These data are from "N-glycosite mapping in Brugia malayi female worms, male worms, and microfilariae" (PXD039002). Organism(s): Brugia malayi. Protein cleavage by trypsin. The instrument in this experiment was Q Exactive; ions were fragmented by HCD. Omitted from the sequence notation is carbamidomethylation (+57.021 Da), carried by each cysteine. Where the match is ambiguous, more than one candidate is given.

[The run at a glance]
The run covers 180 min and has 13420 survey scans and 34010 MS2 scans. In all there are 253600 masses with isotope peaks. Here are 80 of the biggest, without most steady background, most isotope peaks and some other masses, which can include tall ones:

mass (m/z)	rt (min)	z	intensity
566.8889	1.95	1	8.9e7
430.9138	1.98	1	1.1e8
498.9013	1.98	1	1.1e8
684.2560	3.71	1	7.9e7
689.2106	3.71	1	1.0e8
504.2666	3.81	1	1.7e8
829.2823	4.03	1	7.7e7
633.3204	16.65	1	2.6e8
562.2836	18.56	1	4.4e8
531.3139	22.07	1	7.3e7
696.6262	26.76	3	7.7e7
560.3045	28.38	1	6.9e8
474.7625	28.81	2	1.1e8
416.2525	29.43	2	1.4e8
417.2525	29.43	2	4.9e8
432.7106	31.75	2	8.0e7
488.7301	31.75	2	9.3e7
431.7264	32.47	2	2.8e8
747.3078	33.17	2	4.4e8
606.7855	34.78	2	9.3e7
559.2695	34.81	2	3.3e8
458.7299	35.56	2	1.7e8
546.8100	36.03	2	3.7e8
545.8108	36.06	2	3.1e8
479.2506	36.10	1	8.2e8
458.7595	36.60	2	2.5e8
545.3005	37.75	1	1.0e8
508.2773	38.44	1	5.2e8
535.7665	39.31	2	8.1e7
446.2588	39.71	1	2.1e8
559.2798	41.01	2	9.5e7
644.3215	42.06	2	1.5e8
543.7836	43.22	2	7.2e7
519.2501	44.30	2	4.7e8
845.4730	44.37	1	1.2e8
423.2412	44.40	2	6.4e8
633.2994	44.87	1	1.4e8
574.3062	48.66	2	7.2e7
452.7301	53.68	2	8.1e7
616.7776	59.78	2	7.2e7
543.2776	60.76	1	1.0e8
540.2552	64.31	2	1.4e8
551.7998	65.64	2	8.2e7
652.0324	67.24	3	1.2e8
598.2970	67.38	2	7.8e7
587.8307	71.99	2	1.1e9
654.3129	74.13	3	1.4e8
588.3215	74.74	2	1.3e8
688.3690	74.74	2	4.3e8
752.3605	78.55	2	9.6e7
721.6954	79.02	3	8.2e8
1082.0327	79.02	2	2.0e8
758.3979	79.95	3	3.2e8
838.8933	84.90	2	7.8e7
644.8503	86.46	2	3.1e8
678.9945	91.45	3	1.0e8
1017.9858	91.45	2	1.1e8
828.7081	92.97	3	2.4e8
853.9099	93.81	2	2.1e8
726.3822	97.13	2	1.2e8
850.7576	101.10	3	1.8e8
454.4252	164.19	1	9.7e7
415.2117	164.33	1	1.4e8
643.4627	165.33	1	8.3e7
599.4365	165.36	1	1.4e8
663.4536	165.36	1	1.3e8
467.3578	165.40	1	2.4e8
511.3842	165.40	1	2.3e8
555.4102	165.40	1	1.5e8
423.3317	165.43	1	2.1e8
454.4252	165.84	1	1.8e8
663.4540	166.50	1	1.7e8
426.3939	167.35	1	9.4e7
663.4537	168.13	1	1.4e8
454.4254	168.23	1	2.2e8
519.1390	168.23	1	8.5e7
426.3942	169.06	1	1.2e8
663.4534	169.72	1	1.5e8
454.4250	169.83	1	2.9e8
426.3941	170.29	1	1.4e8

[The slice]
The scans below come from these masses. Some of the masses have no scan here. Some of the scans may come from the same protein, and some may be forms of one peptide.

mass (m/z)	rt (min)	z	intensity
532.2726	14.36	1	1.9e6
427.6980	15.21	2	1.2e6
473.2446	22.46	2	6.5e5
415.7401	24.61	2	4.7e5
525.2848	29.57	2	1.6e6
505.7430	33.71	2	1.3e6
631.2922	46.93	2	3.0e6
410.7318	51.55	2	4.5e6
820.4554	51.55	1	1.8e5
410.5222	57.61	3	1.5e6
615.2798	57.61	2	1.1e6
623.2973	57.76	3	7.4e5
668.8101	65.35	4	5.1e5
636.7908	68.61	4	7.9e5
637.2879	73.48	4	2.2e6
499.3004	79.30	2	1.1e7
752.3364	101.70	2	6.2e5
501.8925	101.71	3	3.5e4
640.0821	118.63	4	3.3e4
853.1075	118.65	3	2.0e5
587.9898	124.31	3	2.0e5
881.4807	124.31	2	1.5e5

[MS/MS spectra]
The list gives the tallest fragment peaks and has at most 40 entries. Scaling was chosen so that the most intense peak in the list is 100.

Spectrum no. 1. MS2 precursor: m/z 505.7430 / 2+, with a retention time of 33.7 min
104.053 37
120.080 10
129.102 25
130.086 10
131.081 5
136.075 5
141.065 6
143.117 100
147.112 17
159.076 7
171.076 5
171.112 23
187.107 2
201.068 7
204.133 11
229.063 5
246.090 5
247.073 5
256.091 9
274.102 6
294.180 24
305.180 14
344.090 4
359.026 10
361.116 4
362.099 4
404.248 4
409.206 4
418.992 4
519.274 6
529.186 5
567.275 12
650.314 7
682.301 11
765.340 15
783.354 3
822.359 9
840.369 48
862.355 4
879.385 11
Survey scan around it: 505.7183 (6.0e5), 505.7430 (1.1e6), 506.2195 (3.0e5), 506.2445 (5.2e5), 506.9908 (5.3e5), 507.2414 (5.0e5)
Fragment annotation:
mz,ion
147.112,y1
294.180,y2
409.206,y3
567.275,y5
682.301,y6
783.354,y7
840.369,y8
171.112,b2
129.102,y1-H2O
130.086,y1-NH3
765.340,y7-H2O
822.359,y8-H2O
143.117,a2
131.081,internal GT-CO
141.065,internal GT-H2O
159.076,internal GT
256.091,internal GTD-H2O
274.102,internal GTD
120.080,imm F
First choice: AVGTDGTDFK
ID confidence: 99%
Competing matches: none

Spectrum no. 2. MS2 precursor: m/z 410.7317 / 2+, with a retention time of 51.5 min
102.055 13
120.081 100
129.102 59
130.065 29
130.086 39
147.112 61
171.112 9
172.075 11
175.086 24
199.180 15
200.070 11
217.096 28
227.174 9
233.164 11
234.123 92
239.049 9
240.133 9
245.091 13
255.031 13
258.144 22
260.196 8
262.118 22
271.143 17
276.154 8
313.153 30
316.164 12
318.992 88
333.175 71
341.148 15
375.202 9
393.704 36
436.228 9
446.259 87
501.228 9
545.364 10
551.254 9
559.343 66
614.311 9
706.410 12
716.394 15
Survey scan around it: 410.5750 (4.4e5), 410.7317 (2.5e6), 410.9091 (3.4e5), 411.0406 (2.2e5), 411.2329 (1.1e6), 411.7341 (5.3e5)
Fragment annotation:
mz,ion
147.112,y1
276.154,y2
333.175,y3
446.259,y4
559.343,y5
706.410,y6
262.118,b2
375.202,b3
129.102,y1-H2O
130.086,y1-NH3
258.144,y2-H2O
245.091,b2-NH3
234.123,a2
171.112,internal LG
199.180,internal IL-CO
227.174,internal IL
102.055,imm E
120.081,imm F
First choice: NFILGEK
ID confidence: 98%
Competing matches: none

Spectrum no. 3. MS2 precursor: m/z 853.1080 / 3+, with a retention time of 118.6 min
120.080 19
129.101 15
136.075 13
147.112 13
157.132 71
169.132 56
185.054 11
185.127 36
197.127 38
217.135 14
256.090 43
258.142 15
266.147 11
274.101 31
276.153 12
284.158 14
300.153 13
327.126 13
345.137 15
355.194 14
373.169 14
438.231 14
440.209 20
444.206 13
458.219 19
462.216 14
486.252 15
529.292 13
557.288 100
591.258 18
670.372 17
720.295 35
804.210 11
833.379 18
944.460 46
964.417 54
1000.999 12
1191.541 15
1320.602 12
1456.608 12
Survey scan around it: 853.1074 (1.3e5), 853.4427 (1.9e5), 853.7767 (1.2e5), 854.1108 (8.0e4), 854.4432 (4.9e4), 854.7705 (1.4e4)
Fragment annotation:
mz,ion
147.112,y1
276.153,y2
462.216,y4
591.258,y5
720.295,y6
833.379,y7
964.417,y8
1191.541,y10
944.460,y17²⁺
1000.999,y18²⁺
185.127,b2
300.153,b3
458.219,b5
557.288,b6
670.372,b7
129.101,y1-H2O
258.142,y2-H2O
444.206,y4-H2O
440.209,b5-H2O
157.132,a2
529.292,a6
169.132,internal PV-CO
197.127,internal PV
256.090,internal DSA-H2O
266.147,internal PVS-H2O
274.101,internal DSA
284.158,internal PVS
355.194,internal PVSA
373.169,internal DSAV
First choice: AIDSAVIPVSATLQNIMLEEGEEK
ID confidence: 99%
Competing matches: none

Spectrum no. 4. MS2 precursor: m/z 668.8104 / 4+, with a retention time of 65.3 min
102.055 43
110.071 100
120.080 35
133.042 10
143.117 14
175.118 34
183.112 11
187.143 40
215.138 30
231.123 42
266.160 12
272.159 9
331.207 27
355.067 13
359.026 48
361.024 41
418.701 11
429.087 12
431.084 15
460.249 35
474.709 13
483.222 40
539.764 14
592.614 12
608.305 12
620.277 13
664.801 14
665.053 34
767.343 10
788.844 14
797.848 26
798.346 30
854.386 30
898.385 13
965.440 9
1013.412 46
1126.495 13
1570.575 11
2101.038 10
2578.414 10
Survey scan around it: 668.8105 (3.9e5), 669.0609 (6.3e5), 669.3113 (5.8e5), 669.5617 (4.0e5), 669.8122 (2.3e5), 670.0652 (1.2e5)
Fragment annotation:
mz,ion
175.118,y1
331.207,y3
460.249,y4
620.277,y5
767.343,y6
898.385,y7
1013.412,y8
1126.495,y9
797.848,y13²⁺
854.386,y14²⁺
266.160,b2
608.305,b5
418.701,b8²⁺
965.440,b9
483.222,b9²⁺
539.764,b10²⁺
788.844,y13-H2O²⁺
474.709,b9-NH3²⁺
102.055,imm E
110.071,imm H
120.080,imm F
133.042,imm C(cam)
798.346,y13²⁺ iso1
First choice: KHNLN[Deamidated]GGNELETTHIDMFCEGVR
ID confidence: 80%
Competing matches: KHN[Deamidated]LNGGNELETTHIDMFCEGVR (15%)
The fragments leave the site open.

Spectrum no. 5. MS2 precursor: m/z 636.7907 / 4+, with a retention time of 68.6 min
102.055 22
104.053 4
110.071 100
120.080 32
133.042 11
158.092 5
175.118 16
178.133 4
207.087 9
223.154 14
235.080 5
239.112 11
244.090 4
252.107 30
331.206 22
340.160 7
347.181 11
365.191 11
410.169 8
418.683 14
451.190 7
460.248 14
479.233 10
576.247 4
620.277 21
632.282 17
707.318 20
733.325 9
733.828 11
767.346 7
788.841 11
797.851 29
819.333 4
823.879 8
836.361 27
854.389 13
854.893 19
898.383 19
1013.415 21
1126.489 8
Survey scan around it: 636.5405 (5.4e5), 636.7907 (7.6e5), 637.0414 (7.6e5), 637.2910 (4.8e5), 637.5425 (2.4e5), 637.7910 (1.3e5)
Fragment annotation:
mz,ion
175.118,y1
331.206,y3
460.248,y4
620.277,y5
767.346,y6
898.383,y7
1013.415,y8
1126.489,y9
632.282,y10²⁺
733.325,y12²⁺
797.851,y13²⁺
854.389,y14²⁺
252.107,b2
365.191,b3
479.233,b4
707.318,b7
836.361,b8
418.683,b8²⁺
158.092,y1-NH3
788.841,y13-H2O²⁺
235.080,b2-NH3
347.181,b3-H2O
576.247,b6-NH3
819.333,b8-NH3
410.169,b8-NH3²⁺
239.112,internal TH
244.090,internal NE
340.160,internal TTH
102.055,imm E
104.053,imm M
110.071,imm H
120.080,imm F
133.042,imm C(cam)
733.828,y12²⁺ iso1
854.893,y14²⁺ iso1
First choice: HNLNGGNELETTHIDMFCEGVR selected as M+1
ID confidence: 99%
Competing matches: none

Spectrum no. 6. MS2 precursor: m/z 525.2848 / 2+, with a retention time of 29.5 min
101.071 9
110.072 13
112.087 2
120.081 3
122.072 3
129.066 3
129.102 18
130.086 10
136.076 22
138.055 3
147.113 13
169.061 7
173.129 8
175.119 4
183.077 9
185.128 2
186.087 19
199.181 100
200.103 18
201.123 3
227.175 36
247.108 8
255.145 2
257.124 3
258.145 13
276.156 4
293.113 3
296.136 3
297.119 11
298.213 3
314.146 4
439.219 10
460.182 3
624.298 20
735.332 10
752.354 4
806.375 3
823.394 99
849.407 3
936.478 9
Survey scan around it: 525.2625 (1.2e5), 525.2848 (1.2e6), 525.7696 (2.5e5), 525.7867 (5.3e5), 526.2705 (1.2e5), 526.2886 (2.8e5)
Fragment annotation:
mz,ion
147.113,y1
276.156,y2
439.219,y3
624.298,y5
752.354,y6
823.394,y7
936.478,y8
227.175,b2
298.213,b3
129.102,y1-H2O
130.086,y1-NH3
258.145,y2-H2O
735.332,y6-NH3
806.375,y7-NH3
199.181,a2
185.128,internal IA
186.087,internal QG
200.103,internal AQ
257.124,internal AQG
293.113,internal YE
314.146,internal QGQ
101.071,imm Q
136.076,imm Y
First choice: IIAQGQYEK
ID confidence: 99%
Competing matches: none

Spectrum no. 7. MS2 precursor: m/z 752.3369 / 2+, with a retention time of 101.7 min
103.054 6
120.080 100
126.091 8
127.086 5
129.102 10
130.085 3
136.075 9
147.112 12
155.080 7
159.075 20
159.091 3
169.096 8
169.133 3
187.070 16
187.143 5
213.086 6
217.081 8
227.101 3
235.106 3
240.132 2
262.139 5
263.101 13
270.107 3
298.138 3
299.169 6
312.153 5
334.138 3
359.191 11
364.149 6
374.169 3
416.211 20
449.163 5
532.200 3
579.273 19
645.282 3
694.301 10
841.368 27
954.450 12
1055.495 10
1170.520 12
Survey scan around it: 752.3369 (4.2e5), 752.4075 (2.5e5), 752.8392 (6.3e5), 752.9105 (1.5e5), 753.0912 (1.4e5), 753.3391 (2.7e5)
Fragment annotation:
mz,ion
147.112,y1
262.139,y2
359.191,y3
416.211,y4
579.273,y5
694.301,y6
841.368,y7
954.450,y8
1055.495,y9
1170.520,y10
187.070,b2
334.138,b3
449.163,b4
129.102,y1-H2O
130.085,y1-NH3
532.200,b5-H2O
645.282,b6-H2O
159.075,a2
127.086,internal GP-CO
155.080,internal GP
213.086,internal PD
217.081,internal DT
235.106,internal FD-CO
263.101,internal FD
270.107,internal GPD
364.149,internal FDT
120.080,imm F
136.075,imm Y
First choice: DAFDTLFDYGPDK
ID confidence: 99%
Competing matches: none

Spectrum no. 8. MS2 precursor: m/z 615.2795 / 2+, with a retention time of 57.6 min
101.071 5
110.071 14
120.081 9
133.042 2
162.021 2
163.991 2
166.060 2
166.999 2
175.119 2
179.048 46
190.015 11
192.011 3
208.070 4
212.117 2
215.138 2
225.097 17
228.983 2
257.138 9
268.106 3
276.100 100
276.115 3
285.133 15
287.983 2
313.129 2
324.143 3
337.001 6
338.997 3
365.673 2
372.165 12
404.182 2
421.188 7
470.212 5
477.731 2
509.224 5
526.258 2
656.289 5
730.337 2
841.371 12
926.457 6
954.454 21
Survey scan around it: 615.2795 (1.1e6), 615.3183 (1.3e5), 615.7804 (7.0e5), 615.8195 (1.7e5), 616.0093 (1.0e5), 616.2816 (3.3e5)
Fragment annotation:
mz,ion
179.048,y1
276.100,y2
225.097,b2
372.165,b3
509.224,b4
656.289,b5
841.371,b7
421.188,b7²⁺
954.454,b8
477.731,b8²⁺
526.258,b9²⁺
926.457,a8
257.138,internal HF-CO
285.133,internal HF
470.212,internal HFGQ
101.071,imm Q
110.071,imm H
120.081,imm F
133.042,imm C(cam)
First choice: SHFHFGQLPC
ID confidence: 99%
Competing matches: none

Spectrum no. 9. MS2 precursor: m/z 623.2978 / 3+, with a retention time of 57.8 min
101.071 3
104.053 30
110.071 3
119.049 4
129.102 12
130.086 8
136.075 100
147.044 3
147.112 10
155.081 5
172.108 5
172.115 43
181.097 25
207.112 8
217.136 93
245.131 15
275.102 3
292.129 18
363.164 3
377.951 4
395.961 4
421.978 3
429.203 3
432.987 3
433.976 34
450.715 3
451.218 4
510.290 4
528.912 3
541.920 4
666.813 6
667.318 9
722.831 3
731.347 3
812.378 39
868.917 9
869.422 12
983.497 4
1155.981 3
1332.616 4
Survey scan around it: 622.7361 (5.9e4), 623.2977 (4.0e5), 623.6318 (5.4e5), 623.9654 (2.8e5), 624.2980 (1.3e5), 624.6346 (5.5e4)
Fragment annotation:
mz,ion
147.112,y1
510.290,y4
983.497,y8
1332.616,y11
666.813,y11²⁺
812.378,y13²⁺
541.920,y13³⁺
868.917,y14²⁺
245.131,b2
129.102,y1-H2O
130.086,y1-NH3
217.136,a2
292.129,internal YQ
363.164,internal YQA
101.071,imm Q
104.053,imm M
136.075,imm Y
667.318,y11²⁺ iso1
869.422,y14²⁺ iso1
First choice: MIYQAYDTEKDSYIK
ID confidence: 90%
Competing matches: none

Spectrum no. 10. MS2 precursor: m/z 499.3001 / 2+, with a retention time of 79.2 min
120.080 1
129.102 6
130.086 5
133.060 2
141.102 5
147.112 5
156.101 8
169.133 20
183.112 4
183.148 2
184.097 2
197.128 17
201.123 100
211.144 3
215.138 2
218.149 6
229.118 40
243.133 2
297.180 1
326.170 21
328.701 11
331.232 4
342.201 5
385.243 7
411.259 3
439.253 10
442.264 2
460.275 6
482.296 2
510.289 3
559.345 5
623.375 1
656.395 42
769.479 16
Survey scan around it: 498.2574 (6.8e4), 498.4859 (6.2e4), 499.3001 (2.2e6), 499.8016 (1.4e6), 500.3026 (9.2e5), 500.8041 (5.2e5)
Fragment annotation:
mz,ion
147.112,y1
218.149,y2
331.232,y3
460.275,y4
559.345,y5
656.395,y6
328.701,y6²⁺
769.479,y7
385.243,y7²⁺
229.118,b2
342.201,b3
439.253,b4
129.102,y1-H2O
130.086,y1-NH3
442.264,y4-H2O
201.123,a2
411.259,a4
169.133,internal PV-CO
183.148,internal LP-CO
197.128,internal PV
211.144,internal LP
215.138,internal EL-CO
243.133,internal EL
326.170,internal PVE
510.289,internal PVELA
First choice: DILPVELAK
ID confidence: 99%
Competing matches: none

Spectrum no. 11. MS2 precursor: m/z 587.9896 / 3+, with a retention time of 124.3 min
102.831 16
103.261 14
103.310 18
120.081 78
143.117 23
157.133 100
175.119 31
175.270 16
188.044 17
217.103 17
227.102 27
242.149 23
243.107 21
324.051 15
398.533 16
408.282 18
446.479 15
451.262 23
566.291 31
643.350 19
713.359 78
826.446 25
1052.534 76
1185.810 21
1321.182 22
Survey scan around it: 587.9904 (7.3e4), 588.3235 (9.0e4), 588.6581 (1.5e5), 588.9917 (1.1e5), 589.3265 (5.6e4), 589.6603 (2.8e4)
Fragment annotation:
mz,ion
175.119,y1
451.262,y3
566.291,y4
713.359,y5
826.446,y6
1052.534,y8
242.149,b3
157.133,a2
227.102,internal PE
243.107,internal GGQ
120.081,imm F
First choice: AIGIGGQLPELFDYLR
ID confidence: 90%
Competing matches: none

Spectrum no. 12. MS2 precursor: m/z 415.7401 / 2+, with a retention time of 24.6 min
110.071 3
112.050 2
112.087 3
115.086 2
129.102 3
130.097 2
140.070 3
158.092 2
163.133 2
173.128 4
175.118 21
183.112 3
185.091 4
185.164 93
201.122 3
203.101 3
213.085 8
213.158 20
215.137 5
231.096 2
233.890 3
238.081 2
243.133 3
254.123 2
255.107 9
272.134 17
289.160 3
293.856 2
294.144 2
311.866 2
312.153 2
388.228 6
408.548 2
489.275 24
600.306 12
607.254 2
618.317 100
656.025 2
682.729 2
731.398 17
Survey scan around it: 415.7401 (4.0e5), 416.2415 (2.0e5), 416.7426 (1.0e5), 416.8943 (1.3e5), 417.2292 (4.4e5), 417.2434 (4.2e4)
Fragment annotation:
mz,ion
175.118,y1
289.160,y2
388.228,y3
489.275,y4
618.317,y5
731.398,y6
213.158,b2
158.092,y1-NH3
272.134,y2-NH3
600.306,y5-H2O
185.164,a2
173.128,internal TV-CO
183.112,internal TV-H2O
201.122,internal TV
203.101,internal ET-CO
213.085,internal ET-H2O
215.137,internal IE-CO
231.096,internal ET
243.133,internal IE
112.087,imm R-NH3
First choice: VIETVNR
ID confidence: 99%
Competing matches: none

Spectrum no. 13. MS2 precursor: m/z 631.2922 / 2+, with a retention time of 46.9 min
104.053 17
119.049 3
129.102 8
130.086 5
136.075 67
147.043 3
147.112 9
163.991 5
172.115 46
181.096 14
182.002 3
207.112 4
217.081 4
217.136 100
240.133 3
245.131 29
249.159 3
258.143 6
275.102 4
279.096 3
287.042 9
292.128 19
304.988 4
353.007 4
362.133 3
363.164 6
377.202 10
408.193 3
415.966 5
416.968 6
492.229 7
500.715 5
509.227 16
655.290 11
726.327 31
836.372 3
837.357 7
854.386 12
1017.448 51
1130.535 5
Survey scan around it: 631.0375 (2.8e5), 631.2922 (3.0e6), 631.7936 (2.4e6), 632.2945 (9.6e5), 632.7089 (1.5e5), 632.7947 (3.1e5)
Compared with scan 9, this peptide measures about 606.30 Da lighter. The peaks in common include that scan's b2 and y1. Shifted by that mass, divided by the ion's charge: scan 9's y8 to 377.202 (y3 here), y11 to 726.327 (y6 here), y13²⁺ to 509.227 (y8²⁺ here).
Fragment annotation:
mz,ion
147.112,y1
377.202,y3
492.229,y4
655.290,y5
726.327,y6
854.386,y7
1017.448,y8
509.227,y8²⁺
1130.535,y9
245.131,b2
408.193,b3
129.102,y1-H2O
130.086,y1-NH3
258.143,y2-H2O
836.372,y7-H2O
837.357,y7-NH3
500.715,y8-NH3²⁺
217.136,a2
217.081,internal DT
279.096,internal YD
292.128,internal YQ
363.164,internal YQA
104.053,imm M
136.075,imm Y
First choice: MIYQAYDTEK
ID confidence: 99%
Competing matches: none

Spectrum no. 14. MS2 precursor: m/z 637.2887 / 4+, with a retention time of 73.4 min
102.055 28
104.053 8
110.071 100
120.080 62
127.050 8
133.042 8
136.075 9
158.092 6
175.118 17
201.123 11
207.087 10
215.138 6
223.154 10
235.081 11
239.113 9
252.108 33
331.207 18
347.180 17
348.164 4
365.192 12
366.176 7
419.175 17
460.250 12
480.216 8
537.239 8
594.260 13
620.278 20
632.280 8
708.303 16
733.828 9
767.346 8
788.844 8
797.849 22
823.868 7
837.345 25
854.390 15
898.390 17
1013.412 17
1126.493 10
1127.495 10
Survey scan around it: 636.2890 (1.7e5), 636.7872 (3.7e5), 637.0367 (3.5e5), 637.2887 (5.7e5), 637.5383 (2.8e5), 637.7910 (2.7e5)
Fragment annotation:
mz,ion
175.118,y1
331.207,y3
460.250,y4
620.278,y5
767.346,y6
898.390,y7
1013.412,y8
1126.493,y9
632.280,y10²⁺
797.849,y13²⁺
854.390,y14²⁺
252.108,b2
365.192,b3
480.216,b4
537.239,b5
594.260,b6
708.303,b7
837.345,b8
419.175,b8²⁺
823.868,b15²⁺
158.092,y1-NH3
788.844,y13-H2O²⁺
235.081,b2-NH3
347.180,b3-H2O
348.164,b3-NH3
239.113,internal TH
366.176,internal HID
102.055,imm E
104.053,imm M
110.071,imm H
120.080,imm F
133.042,imm C(cam)
1127.495,y9 iso1
First choice: HNLN[Deamidated]GGNELETTHIDMFCEGVR selected as M+2
ID confidence: 90%
Competing matches: none

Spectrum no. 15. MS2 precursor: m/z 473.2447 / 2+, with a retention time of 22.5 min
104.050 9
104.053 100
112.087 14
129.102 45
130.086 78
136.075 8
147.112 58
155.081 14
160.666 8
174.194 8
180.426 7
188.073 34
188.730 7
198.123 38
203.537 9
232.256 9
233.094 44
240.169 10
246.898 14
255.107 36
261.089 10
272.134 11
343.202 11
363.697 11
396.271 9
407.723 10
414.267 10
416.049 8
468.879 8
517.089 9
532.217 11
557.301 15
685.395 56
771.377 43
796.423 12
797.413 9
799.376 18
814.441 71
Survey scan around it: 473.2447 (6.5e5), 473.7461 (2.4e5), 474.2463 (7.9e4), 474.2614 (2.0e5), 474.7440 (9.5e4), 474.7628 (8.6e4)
Fragment annotation:
mz,ion
147.112,y1
414.267,y4
685.395,y6
343.202,y6²⁺
814.441,y7
407.723,y7²⁺
261.089,b2
532.217,b4
799.376,b7
129.102,y1-H2O
130.086,y1-NH3
796.423,y7-H2O
797.413,y7-NH3
233.094,a2
771.377,a7
155.081,internal PG
272.134,internal DR
104.053,imm M
112.087,imm R-NH3
First choice: MEDRPGLK
ID confidence: 95%
Competing matches: none

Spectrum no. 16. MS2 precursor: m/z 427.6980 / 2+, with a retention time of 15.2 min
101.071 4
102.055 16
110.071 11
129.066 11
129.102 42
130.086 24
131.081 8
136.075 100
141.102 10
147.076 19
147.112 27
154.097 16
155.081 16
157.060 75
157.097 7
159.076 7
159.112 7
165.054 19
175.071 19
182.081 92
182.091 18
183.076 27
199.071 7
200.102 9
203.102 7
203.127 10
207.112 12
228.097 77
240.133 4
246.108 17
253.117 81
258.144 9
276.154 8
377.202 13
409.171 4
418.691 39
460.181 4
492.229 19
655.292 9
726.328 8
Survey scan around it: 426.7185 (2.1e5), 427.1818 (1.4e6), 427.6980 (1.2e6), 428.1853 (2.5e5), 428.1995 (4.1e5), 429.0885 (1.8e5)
Relative to scan 13, the neutral mass is about 407.19 Da lighter. The peaks in common include scan 13's y1, y3, y4, y5 and y6.
Fragment annotation:
mz,ion
147.112,y1
276.154,y2
377.202,y3
492.229,y4
655.292,y5
726.328,y6
200.102,b2
129.102,y1-H2O
130.086,y1-NH3
258.144,y2-H2O
182.091,b2-H2O
183.076,b2-NH3
460.181,b4-H2O
101.071,a1
418.691,precursor-H2O²⁺
102.055,imm E
136.075,imm Y
First choice: QAYDTEK
ID confidence: 99%
Competing matches: none

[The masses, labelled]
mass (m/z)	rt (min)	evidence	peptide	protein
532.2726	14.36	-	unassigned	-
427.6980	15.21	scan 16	QAYDTEK	Bma-gst-1
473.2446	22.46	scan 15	MEDRPGLK	Bma-gst-1
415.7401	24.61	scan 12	VIETVNR	bma-pat-6
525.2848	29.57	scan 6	IIAQGQYEK	bma-pat-6
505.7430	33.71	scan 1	AVGTDGTDFK	Bm4826 (A0A0K0JGC3)
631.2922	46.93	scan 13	MIYQAYDTEK	Bma-gst-1
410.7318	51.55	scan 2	NFILGEK	Bma-gst-1
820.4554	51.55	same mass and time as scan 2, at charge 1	NFILGEK	Bma-gst-1
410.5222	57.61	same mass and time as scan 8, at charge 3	SHFHFGQLPC	Bma-gst-1
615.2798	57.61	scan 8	SHFHFGQLPC	Bma-gst-1
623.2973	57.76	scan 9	MIYQAYDTEKDSYIK	Bma-gst-1
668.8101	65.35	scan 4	KHNLN[Deamidated]GGNELETTHIDMFCEGVR (site uncertain)	Bma-gst-1
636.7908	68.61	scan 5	HNLNGGNELETTHIDMFCEGVR selected as M+1	Bma-gst-1
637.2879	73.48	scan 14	HNLN[Deamidated]GGNELETTHIDMFCEGVR selected as M+2	Bma-gst-1
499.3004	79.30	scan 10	DILPVELAK	Bma-gst-1
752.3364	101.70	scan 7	DAFDTLFDYGPDK	bma-pat-6
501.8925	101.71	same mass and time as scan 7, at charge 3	DAFDTLFDYGPDK	bma-pat-6
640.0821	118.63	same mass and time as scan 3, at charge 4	AIDSAVIPVSATLQNIMLEEGEEK	bma-pat-6
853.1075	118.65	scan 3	AIDSAVIPVSATLQNIMLEEGEEK	bma-pat-6
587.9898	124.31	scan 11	AIGIGGQLPELFDYLR	Bm4826 (A0A0K0JGC3)
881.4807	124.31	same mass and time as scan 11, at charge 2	AIGIGGQLPELFDYLR	Bm4826 (A0A0K0JGC3)

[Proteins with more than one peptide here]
- Scans 1 and 11: 2 peptides of Bm4826 (Bm4826, A0A0K0JGC3). These scans cover residues 9-18 and 124-139 of its 191 residues.
- Scans 2, 4, 5, 8, 9, 10, 13, 14, 15 and 16: 9 peptides of Glutathione S-transferase (Bma-gst-1, A0A0H5S7P0). These scans cover residues 43-52, 73-95, 104-127, 140-146 and 182-189 of its 208 residues.
- Scans 3, 6, 7 and 12: 4 peptides of BMA-PAT-6 (bma-pat-6, A0A1U7F474). These scans cover residues 65-88, 167-182 and 256-268 of its 379 residues.